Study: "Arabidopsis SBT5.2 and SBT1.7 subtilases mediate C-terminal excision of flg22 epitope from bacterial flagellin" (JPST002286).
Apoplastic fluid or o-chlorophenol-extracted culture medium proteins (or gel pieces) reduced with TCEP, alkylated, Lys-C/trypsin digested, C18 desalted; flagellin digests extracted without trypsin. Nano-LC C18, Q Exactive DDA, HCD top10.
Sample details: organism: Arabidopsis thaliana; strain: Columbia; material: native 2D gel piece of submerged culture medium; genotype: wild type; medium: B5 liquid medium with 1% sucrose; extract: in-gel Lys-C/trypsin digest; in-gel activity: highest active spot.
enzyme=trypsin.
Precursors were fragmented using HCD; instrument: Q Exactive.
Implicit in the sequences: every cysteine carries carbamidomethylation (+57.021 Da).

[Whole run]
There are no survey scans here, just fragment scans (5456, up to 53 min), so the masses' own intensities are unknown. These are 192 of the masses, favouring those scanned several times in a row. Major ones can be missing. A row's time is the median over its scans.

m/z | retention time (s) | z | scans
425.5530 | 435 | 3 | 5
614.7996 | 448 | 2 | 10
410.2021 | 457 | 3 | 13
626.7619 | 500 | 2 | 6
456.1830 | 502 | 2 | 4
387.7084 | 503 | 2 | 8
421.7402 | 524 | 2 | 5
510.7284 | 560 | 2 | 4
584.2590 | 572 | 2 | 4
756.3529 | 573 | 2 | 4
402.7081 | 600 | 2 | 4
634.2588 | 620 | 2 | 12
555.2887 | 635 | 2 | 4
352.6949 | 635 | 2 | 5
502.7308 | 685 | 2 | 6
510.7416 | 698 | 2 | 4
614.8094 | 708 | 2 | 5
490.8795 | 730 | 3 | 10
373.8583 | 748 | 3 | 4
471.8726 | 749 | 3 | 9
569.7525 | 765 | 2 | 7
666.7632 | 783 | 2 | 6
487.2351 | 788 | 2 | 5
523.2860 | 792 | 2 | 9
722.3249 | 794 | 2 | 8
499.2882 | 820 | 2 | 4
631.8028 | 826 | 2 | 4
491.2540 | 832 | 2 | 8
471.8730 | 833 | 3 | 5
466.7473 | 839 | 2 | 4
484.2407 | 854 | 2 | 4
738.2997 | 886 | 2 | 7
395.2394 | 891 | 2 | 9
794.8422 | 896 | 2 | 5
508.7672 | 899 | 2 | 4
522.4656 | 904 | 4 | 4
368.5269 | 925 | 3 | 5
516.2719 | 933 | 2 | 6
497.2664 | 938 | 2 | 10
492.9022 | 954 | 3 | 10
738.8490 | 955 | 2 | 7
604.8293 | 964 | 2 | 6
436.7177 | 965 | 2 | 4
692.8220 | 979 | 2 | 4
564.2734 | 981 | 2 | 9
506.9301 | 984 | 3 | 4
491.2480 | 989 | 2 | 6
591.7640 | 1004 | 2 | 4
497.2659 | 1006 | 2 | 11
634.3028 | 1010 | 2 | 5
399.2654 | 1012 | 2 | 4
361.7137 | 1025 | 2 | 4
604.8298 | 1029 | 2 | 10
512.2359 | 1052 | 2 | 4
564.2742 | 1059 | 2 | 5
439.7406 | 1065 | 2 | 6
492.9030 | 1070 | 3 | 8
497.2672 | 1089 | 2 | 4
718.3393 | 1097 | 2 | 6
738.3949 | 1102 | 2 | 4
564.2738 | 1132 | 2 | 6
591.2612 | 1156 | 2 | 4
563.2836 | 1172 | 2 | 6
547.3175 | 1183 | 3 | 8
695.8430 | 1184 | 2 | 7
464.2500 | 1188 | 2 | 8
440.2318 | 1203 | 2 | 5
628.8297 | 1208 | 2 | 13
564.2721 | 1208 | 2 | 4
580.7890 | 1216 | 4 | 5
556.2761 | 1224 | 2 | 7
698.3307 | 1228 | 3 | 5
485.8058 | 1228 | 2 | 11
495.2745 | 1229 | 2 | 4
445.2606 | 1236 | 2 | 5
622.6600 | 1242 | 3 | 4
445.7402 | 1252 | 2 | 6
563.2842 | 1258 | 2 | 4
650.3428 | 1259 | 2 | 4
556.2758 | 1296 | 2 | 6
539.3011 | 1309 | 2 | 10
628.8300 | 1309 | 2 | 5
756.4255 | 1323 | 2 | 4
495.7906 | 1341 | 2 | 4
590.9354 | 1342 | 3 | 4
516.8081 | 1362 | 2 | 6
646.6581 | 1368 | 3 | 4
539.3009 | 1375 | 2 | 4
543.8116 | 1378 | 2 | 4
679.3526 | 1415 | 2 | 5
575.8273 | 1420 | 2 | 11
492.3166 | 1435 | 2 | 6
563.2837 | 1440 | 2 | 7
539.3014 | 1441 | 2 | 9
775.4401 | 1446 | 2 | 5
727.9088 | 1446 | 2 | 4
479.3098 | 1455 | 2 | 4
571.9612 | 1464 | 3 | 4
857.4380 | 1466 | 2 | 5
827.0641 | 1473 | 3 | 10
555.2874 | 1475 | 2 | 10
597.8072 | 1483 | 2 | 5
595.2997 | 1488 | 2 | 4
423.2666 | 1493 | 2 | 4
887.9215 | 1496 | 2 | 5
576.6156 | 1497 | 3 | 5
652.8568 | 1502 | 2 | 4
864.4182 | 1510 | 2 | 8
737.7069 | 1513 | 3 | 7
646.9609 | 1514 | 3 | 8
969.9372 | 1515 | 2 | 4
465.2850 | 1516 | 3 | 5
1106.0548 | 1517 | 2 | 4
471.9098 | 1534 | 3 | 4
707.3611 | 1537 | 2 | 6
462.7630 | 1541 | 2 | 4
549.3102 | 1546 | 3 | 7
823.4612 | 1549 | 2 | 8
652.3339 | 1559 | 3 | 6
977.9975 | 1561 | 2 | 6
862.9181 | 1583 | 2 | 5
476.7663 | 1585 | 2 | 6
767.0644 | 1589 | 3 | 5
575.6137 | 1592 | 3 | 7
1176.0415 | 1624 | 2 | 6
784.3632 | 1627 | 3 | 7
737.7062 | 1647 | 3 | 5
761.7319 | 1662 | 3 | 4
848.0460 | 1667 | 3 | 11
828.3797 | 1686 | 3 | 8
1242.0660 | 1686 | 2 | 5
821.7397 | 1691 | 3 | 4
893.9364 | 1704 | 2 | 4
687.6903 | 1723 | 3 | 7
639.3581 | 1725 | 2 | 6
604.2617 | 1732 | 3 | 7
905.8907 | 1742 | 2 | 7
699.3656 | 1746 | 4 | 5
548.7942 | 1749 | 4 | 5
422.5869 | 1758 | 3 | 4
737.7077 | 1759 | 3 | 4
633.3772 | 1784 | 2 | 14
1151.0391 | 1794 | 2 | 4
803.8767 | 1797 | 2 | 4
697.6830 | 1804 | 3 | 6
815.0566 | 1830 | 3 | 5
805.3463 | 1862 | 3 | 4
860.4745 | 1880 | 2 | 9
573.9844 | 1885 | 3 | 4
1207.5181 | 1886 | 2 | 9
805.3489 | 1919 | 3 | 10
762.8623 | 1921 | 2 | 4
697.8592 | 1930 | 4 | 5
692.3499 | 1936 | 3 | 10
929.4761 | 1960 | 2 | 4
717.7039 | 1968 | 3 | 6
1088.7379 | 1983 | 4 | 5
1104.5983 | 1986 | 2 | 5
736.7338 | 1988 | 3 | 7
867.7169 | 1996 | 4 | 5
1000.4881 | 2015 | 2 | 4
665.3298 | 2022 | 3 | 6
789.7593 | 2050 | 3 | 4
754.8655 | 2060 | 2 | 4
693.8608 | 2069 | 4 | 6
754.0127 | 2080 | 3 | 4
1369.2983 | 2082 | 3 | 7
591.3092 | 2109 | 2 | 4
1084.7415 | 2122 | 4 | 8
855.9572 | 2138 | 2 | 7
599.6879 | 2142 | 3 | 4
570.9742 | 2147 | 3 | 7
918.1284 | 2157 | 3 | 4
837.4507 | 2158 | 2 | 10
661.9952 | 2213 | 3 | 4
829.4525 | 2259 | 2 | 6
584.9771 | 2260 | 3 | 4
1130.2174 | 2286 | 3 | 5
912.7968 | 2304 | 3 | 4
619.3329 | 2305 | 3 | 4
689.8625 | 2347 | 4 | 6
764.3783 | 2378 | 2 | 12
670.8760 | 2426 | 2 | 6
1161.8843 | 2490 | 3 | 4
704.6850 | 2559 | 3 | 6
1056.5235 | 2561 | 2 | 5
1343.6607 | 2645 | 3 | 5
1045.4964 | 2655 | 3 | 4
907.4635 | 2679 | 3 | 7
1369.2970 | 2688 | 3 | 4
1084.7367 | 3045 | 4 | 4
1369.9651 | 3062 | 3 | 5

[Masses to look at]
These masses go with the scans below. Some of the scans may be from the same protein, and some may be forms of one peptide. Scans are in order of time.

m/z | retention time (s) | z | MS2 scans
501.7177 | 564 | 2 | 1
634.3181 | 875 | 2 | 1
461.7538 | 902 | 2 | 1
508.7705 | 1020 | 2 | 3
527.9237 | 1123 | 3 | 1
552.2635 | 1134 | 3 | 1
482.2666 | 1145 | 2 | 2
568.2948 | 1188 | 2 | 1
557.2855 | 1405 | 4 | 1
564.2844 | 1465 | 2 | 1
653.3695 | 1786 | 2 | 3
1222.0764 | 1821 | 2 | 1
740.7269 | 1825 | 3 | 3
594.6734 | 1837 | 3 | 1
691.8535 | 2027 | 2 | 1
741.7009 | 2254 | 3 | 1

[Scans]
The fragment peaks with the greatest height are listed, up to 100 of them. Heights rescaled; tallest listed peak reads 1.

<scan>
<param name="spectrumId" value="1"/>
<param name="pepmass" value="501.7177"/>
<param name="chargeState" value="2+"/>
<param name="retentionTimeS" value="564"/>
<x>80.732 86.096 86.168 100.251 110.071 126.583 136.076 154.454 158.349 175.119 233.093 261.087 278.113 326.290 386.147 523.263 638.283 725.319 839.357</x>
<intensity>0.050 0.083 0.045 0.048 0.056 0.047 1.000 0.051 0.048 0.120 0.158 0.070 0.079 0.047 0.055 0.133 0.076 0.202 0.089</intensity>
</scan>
Top candidate: YNSDANYR, 99%
Peak assignments: {"y1": 175.119, "y4": 523.263, "y5": 638.283, "y6": 725.319, "y7": 839.357, "b2": 278.113, "b2-NH3": 261.087, "imm Y": 136.076}

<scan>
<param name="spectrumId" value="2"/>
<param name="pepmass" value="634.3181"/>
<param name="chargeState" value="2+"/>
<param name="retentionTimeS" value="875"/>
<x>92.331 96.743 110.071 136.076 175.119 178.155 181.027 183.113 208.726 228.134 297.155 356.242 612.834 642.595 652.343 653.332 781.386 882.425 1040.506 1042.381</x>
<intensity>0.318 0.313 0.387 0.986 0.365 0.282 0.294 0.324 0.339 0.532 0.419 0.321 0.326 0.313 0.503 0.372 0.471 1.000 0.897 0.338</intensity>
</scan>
Top candidate: INSATESTAFAR, 90%
Peak assignments: {"y1": 175.119, "y6": 652.343, "y7": 781.386, "y8": 882.425, "y10": 1040.506, "b2": 228.134, "b3-H2O": 297.155}

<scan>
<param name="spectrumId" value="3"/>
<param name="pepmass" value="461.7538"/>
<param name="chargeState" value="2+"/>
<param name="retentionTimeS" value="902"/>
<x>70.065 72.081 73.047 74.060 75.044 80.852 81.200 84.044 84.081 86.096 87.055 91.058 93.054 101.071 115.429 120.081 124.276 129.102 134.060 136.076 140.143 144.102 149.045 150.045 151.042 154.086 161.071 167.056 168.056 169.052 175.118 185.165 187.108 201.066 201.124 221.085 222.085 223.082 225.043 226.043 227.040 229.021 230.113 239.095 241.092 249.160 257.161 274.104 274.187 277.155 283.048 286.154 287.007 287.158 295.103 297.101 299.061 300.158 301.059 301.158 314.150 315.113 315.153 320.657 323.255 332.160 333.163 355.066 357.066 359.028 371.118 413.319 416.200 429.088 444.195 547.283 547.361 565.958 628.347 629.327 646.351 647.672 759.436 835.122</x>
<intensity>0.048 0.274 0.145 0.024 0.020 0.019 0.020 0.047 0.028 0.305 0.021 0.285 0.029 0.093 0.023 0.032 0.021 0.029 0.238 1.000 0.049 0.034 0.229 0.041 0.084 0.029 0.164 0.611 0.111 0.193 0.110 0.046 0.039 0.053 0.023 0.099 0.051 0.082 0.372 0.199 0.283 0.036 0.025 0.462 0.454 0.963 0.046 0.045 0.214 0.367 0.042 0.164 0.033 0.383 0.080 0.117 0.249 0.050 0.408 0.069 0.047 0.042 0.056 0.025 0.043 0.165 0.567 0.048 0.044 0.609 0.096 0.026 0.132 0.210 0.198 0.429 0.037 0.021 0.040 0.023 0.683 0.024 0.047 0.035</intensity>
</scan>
Top candidate: YLVSGEVR, 95%
Peak assignments: {"y1": 175.118, "y2": 274.187, "y5": 547.283, "y6": 646.351, "y7": 759.436, "b2": 277.155, "y2-NH3": 257.161, "y6-NH3": 629.327, "a2": 249.160, "internal-SGE": 274.104, "imm V": 72.081, "imm E-H2O": 84.044, "imm L/I": 86.096, "imm Y": 136.076}

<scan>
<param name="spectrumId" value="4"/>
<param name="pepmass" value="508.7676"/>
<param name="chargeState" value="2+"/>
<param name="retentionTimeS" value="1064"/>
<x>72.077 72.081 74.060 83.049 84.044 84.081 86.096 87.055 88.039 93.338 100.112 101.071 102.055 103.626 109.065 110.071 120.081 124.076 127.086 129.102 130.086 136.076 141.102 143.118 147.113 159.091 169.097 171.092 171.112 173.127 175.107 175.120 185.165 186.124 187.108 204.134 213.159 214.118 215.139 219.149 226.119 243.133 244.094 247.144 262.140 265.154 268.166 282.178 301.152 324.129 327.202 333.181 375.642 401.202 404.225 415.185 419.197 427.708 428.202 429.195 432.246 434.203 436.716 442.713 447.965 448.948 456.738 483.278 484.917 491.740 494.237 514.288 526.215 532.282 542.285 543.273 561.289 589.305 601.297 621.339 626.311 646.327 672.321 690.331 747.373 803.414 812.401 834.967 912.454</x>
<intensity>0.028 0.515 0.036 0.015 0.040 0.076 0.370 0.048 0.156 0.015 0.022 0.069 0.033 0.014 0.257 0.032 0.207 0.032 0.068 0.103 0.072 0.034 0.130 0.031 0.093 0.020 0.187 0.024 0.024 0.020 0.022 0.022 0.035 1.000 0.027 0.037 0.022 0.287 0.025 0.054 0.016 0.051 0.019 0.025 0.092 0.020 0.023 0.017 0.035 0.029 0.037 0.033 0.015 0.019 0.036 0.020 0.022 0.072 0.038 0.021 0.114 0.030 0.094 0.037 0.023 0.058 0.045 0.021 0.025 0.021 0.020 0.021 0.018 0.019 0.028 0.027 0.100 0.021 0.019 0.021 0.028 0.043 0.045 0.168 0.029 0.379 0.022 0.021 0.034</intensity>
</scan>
Top candidate: NVLEEGLDK, 99%
Peak assignments: {"y1": 147.113, "y2": 262.140, "y4": 432.246, "y5": 561.289, "y6": 690.331, "y7": 803.414, "b2": 214.118, "b3": 327.202, "y1-H2O": 129.102, "y1-NH3": 130.086, "y5-H2O": 543.273, "y6-H2O": 672.321, "a1": 87.055, "a2": 186.124, "internal-GL-CO": 143.118, "internal-GL": 171.112, "internal-VL-CO": 185.165, "internal-VL": 213.159, "internal-LE-CO": 215.139, "internal-LE": 243.133, "internal-EGLD": 415.185, "internal-LEEG": 429.195, "imm V": 72.081, "imm E-H2O": 84.044, "imm K-NH3": 84.081, "imm L/I": 86.096, "imm D": 88.039, "imm E": 102.055}

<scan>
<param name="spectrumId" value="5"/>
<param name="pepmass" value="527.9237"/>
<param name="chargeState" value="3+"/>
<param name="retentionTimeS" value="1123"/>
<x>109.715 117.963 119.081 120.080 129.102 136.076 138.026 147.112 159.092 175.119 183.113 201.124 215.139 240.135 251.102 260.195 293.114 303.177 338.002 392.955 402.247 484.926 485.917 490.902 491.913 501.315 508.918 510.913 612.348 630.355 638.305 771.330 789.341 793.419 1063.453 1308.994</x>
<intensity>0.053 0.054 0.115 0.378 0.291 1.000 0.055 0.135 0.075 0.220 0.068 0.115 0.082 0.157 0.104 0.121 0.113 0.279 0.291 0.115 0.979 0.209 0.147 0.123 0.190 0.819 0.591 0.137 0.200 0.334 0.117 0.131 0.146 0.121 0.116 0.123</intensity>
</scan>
Top candidate: EKWETDYEVVQR, 99%
Peak assignments: {"y1": 175.119, "y2": 303.177, "y3": 402.247, "y4": 501.315, "y5": 630.355, "y6": 793.419, "b6": 789.341, "y5-H2O": 612.348, "b2-H2O": 240.135, "b6-H2O": 771.330, "internal-YE": 293.114, "imm Y": 136.076, "imm W": 159.092}

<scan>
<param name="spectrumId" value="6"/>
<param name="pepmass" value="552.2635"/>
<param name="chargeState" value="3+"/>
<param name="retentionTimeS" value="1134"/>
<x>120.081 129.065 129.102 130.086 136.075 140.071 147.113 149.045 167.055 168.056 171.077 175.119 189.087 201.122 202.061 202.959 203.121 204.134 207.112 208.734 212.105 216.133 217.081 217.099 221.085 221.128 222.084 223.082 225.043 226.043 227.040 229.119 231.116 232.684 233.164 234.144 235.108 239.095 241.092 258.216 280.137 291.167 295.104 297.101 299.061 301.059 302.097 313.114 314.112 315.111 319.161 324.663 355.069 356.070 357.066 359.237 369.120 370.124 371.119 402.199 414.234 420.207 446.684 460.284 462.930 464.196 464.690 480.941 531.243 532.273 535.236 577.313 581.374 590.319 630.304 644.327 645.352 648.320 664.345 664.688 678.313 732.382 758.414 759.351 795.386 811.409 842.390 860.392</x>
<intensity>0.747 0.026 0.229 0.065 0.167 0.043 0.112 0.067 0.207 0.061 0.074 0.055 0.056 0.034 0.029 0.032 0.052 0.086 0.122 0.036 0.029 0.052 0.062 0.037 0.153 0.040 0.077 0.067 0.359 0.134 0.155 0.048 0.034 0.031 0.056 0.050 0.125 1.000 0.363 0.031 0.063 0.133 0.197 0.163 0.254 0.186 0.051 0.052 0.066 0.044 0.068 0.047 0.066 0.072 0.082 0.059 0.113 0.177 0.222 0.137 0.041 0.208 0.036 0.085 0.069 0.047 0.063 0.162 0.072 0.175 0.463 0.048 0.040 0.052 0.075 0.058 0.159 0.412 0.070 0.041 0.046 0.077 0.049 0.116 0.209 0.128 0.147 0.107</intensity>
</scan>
Top candidate: TDIKGDETFLDEGSK, 99%
Peak assignments: {"y1": 147.113, "y2": 234.144, "y3": 291.167, "y4": 420.207, "y5": 535.236, "y6": 648.320, "y6^2": 324.663, "y7": 795.386, "b2": 217.081, "b6": 630.304, "b7": 759.351, "b8": 860.392, "y1-H2O": 129.102, "y1-NH3": 130.086, "y2-H2O": 216.133, "y4-H2O": 402.199, "b8-H2O": 842.390, "a2": 189.087, "internal-GDE": 302.097, "internal-DIKG": 414.234, "imm F": 120.081}

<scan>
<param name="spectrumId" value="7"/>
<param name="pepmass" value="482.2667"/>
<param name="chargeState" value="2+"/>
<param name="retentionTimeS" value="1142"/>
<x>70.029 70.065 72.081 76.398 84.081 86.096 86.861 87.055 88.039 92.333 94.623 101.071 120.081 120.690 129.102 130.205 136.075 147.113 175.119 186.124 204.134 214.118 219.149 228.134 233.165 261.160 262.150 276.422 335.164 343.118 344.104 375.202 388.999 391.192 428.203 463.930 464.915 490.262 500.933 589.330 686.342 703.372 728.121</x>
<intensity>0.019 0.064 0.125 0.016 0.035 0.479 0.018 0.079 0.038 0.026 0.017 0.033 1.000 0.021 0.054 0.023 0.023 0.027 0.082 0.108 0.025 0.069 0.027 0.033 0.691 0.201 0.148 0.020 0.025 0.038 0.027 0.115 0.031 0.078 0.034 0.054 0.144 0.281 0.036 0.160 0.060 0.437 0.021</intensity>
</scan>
Top candidate: FLNVVESR, 99%
Peak assignments: {"y1": 175.119, "y2": 262.150, "y3": 391.192, "y4": 490.262, "y5": 589.330, "y6": 703.372, "b2": 261.160, "b3": 375.202, "y6-NH3": 686.342, "a2": 233.165, "internal-NV-CO": 186.124, "internal-NV": 214.118, "internal-LN": 228.134, "imm V": 72.081, "imm L/I": 86.096, "imm N": 87.055, "imm F": 120.081}

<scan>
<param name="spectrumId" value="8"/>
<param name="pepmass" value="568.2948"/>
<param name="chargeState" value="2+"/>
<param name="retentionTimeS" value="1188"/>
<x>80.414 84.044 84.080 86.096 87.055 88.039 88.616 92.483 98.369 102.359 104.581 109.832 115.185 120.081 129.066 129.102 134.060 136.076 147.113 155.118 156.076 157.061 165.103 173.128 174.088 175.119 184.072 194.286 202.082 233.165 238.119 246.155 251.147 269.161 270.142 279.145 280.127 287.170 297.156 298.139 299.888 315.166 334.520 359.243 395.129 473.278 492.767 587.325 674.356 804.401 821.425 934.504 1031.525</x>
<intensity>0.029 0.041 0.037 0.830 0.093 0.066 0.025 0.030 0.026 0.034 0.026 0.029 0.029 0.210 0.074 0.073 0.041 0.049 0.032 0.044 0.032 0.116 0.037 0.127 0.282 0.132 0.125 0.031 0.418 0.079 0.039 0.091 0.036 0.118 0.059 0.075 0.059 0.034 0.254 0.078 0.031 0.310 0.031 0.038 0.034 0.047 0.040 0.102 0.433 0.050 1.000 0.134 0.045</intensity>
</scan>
Top candidate: NSIFSNNLAR, 99%
Peak assignments: {"y1": 175.119, "y2": 246.155, "y3": 359.243, "y4": 473.278, "y5": 587.325, "y6": 674.356, "y7": 821.425, "y8": 934.504, "b2": 202.082, "b3": 315.166, "y7-NH3": 804.401, "b2-H2O": 184.072, "b3-H2O": 297.156, "b3-NH3": 298.139, "a1": 87.055, "a2": 174.088, "a3": 287.170, "imm L/I": 86.096, "imm F": 120.081}

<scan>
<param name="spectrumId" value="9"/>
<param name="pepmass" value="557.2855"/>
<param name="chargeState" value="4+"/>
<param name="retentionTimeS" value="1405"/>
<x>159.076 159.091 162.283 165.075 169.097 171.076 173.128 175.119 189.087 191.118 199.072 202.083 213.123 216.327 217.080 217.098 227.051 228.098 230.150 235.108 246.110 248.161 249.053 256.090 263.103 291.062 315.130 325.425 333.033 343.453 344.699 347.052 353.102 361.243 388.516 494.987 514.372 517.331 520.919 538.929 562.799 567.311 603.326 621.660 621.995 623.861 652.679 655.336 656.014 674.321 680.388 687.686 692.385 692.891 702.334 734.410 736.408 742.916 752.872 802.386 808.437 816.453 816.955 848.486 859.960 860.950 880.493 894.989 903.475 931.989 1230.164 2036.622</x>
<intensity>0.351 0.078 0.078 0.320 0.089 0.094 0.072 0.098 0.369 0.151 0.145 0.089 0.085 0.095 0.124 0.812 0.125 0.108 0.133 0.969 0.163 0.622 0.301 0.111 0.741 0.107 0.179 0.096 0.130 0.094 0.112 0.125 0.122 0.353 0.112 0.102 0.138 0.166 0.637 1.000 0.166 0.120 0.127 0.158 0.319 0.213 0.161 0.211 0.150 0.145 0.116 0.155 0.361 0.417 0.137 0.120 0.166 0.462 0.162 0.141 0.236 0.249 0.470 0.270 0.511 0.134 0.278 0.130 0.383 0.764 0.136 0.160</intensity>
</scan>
Top candidate: FDTGSSFTHLREPAYGVLTK, 99%
Peak assignments: {"y2": 248.161, "y3": 361.243, "y5": 517.331, "y6": 680.388, "y8": 848.486, "y10^2": 567.311, "y11^2": 623.861, "y12^2": 692.385, "y13^2": 742.916, "y14^2": 816.453, "y15^2": 859.960, "y16^2": 903.475, "y17^2": 931.989, "y17^3": 621.660, "y18^3": 655.336, "b2": 263.103, "y2-H2O": 230.150, "y7-NH3": 734.410, "a2": 235.108, "internal-TGS-H2O": 228.098, "internal-TGS": 246.110, "y17^3 M+1": 621.995, "y12^2 M+1": 692.891, "y14^2 M+1": 816.955}

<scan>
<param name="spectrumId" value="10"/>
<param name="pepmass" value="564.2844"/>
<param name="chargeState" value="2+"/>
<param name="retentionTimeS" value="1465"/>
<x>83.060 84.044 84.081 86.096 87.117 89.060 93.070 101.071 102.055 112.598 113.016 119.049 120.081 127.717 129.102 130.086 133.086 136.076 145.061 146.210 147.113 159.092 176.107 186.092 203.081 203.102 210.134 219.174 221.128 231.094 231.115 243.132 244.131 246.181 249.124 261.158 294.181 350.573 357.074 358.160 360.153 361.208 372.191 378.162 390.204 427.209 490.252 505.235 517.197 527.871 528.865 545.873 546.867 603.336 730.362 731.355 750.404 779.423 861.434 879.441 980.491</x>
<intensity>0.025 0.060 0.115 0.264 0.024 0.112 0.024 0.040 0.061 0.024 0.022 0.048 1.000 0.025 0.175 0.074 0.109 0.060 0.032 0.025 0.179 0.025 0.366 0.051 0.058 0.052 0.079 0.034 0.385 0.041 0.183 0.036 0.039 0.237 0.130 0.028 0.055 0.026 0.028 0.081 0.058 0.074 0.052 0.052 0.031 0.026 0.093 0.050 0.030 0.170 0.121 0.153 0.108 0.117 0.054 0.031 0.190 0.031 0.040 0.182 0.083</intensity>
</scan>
Top candidate: FTEFLEDVK, 99%
Peak assignments: {"y1": 147.113, "y2": 246.181, "y3": 361.208, "y4": 490.252, "y5": 603.336, "y6": 750.404, "y7": 879.441, "y8": 980.491, "b2": 249.124, "b3": 378.162, "y1-H2O": 129.102, "y1-NH3": 130.086, "y7-H2O": 861.434, "b2-H2O": 231.115, "b3-H2O": 360.153, "a2": 221.128, "internal-LE": 243.132, "internal-FL": 261.158, "internal-LED": 358.160, "internal-EFL-H2O": 372.191, "internal-EFL": 390.204, "imm E-H2O": 84.044, "imm K-NH3": 84.081, "imm L/I": 86.096, "imm E": 102.055, "imm F": 120.081}

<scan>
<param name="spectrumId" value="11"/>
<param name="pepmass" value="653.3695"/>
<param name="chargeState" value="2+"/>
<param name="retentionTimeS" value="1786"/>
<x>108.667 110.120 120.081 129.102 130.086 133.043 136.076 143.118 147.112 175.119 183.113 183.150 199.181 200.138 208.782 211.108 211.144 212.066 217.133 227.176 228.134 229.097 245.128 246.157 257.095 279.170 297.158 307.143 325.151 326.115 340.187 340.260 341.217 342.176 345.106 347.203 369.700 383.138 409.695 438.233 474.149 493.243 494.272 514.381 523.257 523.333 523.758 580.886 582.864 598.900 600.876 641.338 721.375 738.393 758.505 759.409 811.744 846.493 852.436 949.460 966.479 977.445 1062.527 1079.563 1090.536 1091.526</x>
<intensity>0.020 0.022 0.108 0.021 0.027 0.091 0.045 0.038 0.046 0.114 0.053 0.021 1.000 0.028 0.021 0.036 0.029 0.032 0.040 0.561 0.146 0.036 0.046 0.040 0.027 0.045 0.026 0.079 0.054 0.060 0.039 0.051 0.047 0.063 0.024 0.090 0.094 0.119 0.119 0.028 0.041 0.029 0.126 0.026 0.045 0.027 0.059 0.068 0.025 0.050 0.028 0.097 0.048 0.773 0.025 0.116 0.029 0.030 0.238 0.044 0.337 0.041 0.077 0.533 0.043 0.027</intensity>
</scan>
Top candidate: IILNNPFFTAR, 99%
Peak assignments: {"y1": 175.119, "y2": 246.157, "y3": 347.203, "y4": 494.272, "y5": 641.338, "y6": 738.393, "y6^2": 369.700, "y7": 852.436, "y8": 966.479, "y9": 1079.563, "b2": 227.176, "b3": 340.260, "y8-NH3": 949.460, "y9-NH3": 1062.527, "a2": 199.181, "internal-LN-CO": 200.138, "internal-PF-CO": 217.133, "internal-LN": 228.134, "internal-PF": 245.128, "internal-ILN": 341.217, "internal-LNN": 342.176, "internal-PFFT": 493.243, "imm F": 120.081}

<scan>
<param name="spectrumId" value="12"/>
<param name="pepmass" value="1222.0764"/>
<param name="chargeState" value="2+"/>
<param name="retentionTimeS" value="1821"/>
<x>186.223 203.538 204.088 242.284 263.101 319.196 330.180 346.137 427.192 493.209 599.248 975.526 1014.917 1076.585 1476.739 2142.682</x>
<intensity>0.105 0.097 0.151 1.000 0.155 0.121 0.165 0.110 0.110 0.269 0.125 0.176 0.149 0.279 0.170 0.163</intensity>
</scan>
Top candidate: FDFTVQNDGEDVTLETDVVTAK, 60%
Peak assignments: {"y3": 319.196, "y9": 975.526, "y10": 1076.585, "y14": 1476.739, "b2": 263.101, "b4-H2O": 493.209}

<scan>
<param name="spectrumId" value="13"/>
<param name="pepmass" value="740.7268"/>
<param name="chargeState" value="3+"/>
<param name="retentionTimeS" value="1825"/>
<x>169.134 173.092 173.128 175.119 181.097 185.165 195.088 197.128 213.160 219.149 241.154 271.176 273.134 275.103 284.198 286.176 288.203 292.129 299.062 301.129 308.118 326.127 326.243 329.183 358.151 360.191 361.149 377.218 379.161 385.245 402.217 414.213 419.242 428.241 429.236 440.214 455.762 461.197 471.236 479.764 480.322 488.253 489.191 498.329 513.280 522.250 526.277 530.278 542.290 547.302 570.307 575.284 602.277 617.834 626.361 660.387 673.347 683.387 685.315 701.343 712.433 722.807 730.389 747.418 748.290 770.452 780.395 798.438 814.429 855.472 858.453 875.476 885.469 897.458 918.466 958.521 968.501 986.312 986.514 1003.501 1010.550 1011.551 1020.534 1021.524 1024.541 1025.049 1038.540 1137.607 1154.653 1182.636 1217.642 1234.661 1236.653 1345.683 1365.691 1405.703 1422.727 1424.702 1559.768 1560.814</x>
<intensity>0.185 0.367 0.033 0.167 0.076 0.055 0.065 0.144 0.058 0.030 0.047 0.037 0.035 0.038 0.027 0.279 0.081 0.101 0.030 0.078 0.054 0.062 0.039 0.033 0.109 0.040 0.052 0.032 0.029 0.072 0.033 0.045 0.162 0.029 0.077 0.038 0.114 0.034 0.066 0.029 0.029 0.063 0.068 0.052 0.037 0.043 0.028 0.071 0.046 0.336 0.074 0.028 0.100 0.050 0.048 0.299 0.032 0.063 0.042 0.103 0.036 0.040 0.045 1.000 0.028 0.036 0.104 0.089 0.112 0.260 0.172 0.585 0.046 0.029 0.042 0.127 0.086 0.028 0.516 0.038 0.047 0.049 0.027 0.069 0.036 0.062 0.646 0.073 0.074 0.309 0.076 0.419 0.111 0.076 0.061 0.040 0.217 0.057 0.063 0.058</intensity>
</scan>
Top candidate: TALVLYHGMPVYQSLQMLR, 99%
Peak assignments: {"y1": 175.119, "y2": 288.203, "y3": 419.242, "y4": 547.302, "y5": 660.387, "y6": 747.418, "y7": 875.476, "y8": 1038.540, "y9": 1137.607, "y10": 1234.661, "y10^2": 617.834, "y11": 1365.691, "y12": 1422.727, "y13^2": 780.395, "y15^2": 918.466, "y17^2": 1024.541, "b2": 173.092, "b3": 286.176, "b4": 385.245, "b5": 498.329, "b8": 855.472, "b8^2": 428.241, "b9": 986.514, "b10^2": 542.290, "b11": 1182.636, "b12^2": 673.347, "y2-NH3": 271.176, "y3-NH3": 402.217, "y4-NH3": 530.278, "y6-NH3": 730.389, "y7-NH3": 858.453, "y7-H2O^2": 429.236, "y8-H2O": 1020.534, "y10-NH3": 1217.642, "y12-NH3": 1405.703, "b5-H2O": 480.322, "b9-H2O": 968.501, "a9": 958.521, "internal-PV-CO": 169.134, "internal-LV-CO": 185.165, "internal-HG": 195.088, "internal-PV": 197.128, "internal-LV": 213.160, "internal-YH-CO": 273.134, "internal-ALV": 284.198, "internal-YQ": 292.129, "internal-YH": 301.129, "internal-HGM": 326.127, "internal-LVL": 326.243, "internal-QSL": 329.183, "internal-YHG": 358.151, "internal-PVY": 360.191, "internal-YQS-H2O": 361.149, "internal-YQS": 379.161, "internal-LYH": 414.213, "internal-LYHG": 471.236, "internal-PVYQ": 488.253, "internal-YHGM": 489.191, "internal-VLYH": 513.280, "internal-PVYQS": 575.284, "y17^2 M+1": 1025.049}

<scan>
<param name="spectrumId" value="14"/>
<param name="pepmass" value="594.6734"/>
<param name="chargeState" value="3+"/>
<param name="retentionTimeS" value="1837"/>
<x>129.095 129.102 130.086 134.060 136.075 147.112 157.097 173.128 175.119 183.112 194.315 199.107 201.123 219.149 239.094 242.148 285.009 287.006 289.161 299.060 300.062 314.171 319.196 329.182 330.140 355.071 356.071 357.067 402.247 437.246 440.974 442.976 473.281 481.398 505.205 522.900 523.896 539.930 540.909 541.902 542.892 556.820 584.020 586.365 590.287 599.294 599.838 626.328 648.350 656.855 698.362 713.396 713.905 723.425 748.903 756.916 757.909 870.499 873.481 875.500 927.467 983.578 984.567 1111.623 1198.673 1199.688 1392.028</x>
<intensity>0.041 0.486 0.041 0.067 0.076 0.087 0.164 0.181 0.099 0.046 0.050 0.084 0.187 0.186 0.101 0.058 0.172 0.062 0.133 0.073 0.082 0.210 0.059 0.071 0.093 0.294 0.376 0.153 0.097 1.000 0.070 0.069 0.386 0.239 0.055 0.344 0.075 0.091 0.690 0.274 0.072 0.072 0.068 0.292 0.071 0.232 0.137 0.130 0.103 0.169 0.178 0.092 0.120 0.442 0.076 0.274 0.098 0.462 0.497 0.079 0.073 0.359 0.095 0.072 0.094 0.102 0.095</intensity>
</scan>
Top candidate: GVLSLNSQLFHIAINR, 99%
Peak assignments: {"y1": 175.119, "y2": 289.161, "y3": 402.247, "y4": 473.281, "y5": 586.365, "y6": 723.425, "y7": 870.499, "y8": 983.578, "y9": 1111.623, "y10": 1198.673, "y10^2": 599.838, "y11^2": 656.855, "y12^2": 713.396, "y13^2": 756.916, "b2": 157.097, "y11-NH3^2": 648.350, "a2": 129.102, "internal-SQL": 329.182, "internal-NSQ": 330.140}

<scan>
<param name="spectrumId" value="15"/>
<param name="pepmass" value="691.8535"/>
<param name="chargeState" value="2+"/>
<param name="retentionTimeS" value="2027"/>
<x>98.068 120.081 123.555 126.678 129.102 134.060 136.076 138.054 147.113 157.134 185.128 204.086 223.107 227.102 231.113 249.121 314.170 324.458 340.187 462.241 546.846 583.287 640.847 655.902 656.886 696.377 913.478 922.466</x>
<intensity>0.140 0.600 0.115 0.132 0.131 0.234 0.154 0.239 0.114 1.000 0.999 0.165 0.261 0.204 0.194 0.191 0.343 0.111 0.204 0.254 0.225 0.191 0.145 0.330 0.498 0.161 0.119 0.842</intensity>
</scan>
Top candidate: ALEFPELFMSAK, 99%
Peak assignments: {"y1": 147.113, "y5": 583.287, "y6": 696.377, "y8": 922.466, "b2": 185.128, "b3": 314.170, "y1-H2O": 129.102, "a2": 157.134, "internal-PE": 227.102, "internal-PEL": 340.187, "imm F": 120.081}

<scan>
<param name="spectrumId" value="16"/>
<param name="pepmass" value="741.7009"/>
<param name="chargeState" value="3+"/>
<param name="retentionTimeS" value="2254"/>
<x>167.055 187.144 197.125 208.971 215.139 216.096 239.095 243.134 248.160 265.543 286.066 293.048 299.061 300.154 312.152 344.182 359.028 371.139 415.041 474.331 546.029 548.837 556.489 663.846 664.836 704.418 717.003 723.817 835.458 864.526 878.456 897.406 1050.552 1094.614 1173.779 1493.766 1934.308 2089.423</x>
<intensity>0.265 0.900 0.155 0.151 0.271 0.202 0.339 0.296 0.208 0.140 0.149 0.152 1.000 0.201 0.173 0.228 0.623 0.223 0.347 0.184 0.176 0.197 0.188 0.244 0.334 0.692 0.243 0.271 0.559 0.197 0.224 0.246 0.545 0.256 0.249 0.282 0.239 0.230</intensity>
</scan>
Top candidate: TLEYNEFYLSQMTELLTK, 90%
Peak assignments: {"y2": 248.160, "y4": 474.331, "y6": 704.418, "y7": 835.458, "y9": 1050.552, "y11^2": 663.846, "b2": 215.139, "b3": 344.182, "b7": 897.406, "b2-H2O": 197.125, "a2": 187.144}

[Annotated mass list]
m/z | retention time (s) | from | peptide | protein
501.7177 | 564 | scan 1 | YNSDANYR | Uncharacterized protein (A0A654G7I9)
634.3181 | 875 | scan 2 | INSATESTAFAR | BGAL8
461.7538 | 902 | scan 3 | YLVSGEVR | Pectin lyase-like superfamily protein (A0MEE3)
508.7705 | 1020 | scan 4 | NVLEEGLDK | FUC1
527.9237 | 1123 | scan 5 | EKWETDYEVVQR | Uncharacterized protein (A0A654G7I9)
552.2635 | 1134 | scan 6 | TDIKGDETFLDEGSK | BGAL8
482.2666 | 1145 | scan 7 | FLNVVESR | FUC1
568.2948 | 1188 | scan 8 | NSIFSNNLAR | FUC1
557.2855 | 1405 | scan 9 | FDTGSSFTHLREPAYGVLTK | Eukaryotic aspartyl protease family protein (F4J3C0)
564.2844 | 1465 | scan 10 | FTEFLEDVK | Uncharacterized protein (A0A654G7I9)
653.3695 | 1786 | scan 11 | IILNNPFFTAR | Eukaryotic aspartyl protease family protein (F4J3C0)
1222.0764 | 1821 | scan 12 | FDFTVQNDGEDVTLETDVVTAK (uncertain) | FLA2, if the peptide is right
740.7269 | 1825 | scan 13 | TALVLYHGMPVYQSLQMLR | FLA2
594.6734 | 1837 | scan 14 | GVLSLNSQLFHIAINR | Pectin lyase-like superfamily protein (A0MEE3)
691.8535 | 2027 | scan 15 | ALEFPELFMSAK | Uncharacterized protein (A0A654G7I9)
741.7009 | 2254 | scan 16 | TLEYNEFYLSQMTELLTK | FUC1

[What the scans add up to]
- Scans 1, 5, 10 and 15: 4 peptides of Uncharacterized protein (AN1_LOCUS24534, A0A654G7I9, Arabidopsis thaliana). These scans cover residues 234-241, 331-342, 372-380 and 568-579 of its 655 residues.
- Scans 2 and 6: 2 peptides of Beta-galactosidase 8 (BGAL8, Q9SCV4, Arabidopsis thaliana). These scans cover residues 422-433 and 490-504 of its 852 residues.
- Scans 3 and 14: 2 peptides of Pectin lyase-like superfamily protein (A0MEE3, Arabidopsis thaliana). These scans cover residues 73-80 and 166-181 of its 398 residues.
- Scans 4, 7, 8 and 16: 4 peptides of Alpha-L-fucosidase 1 (FUC1, Q8GW72, Arabidopsis thaliana). These scans cover residues 164-181, 341-350, 371-379 and 449-456 of its 506 residues.
- Scans 9 and 11: 2 peptides of Eukaryotic aspartyl protease family protein (At3g51350, F4J3C0, Arabidopsis thaliana). These scans cover residues 327-346 and 393-403 of its 528 residues.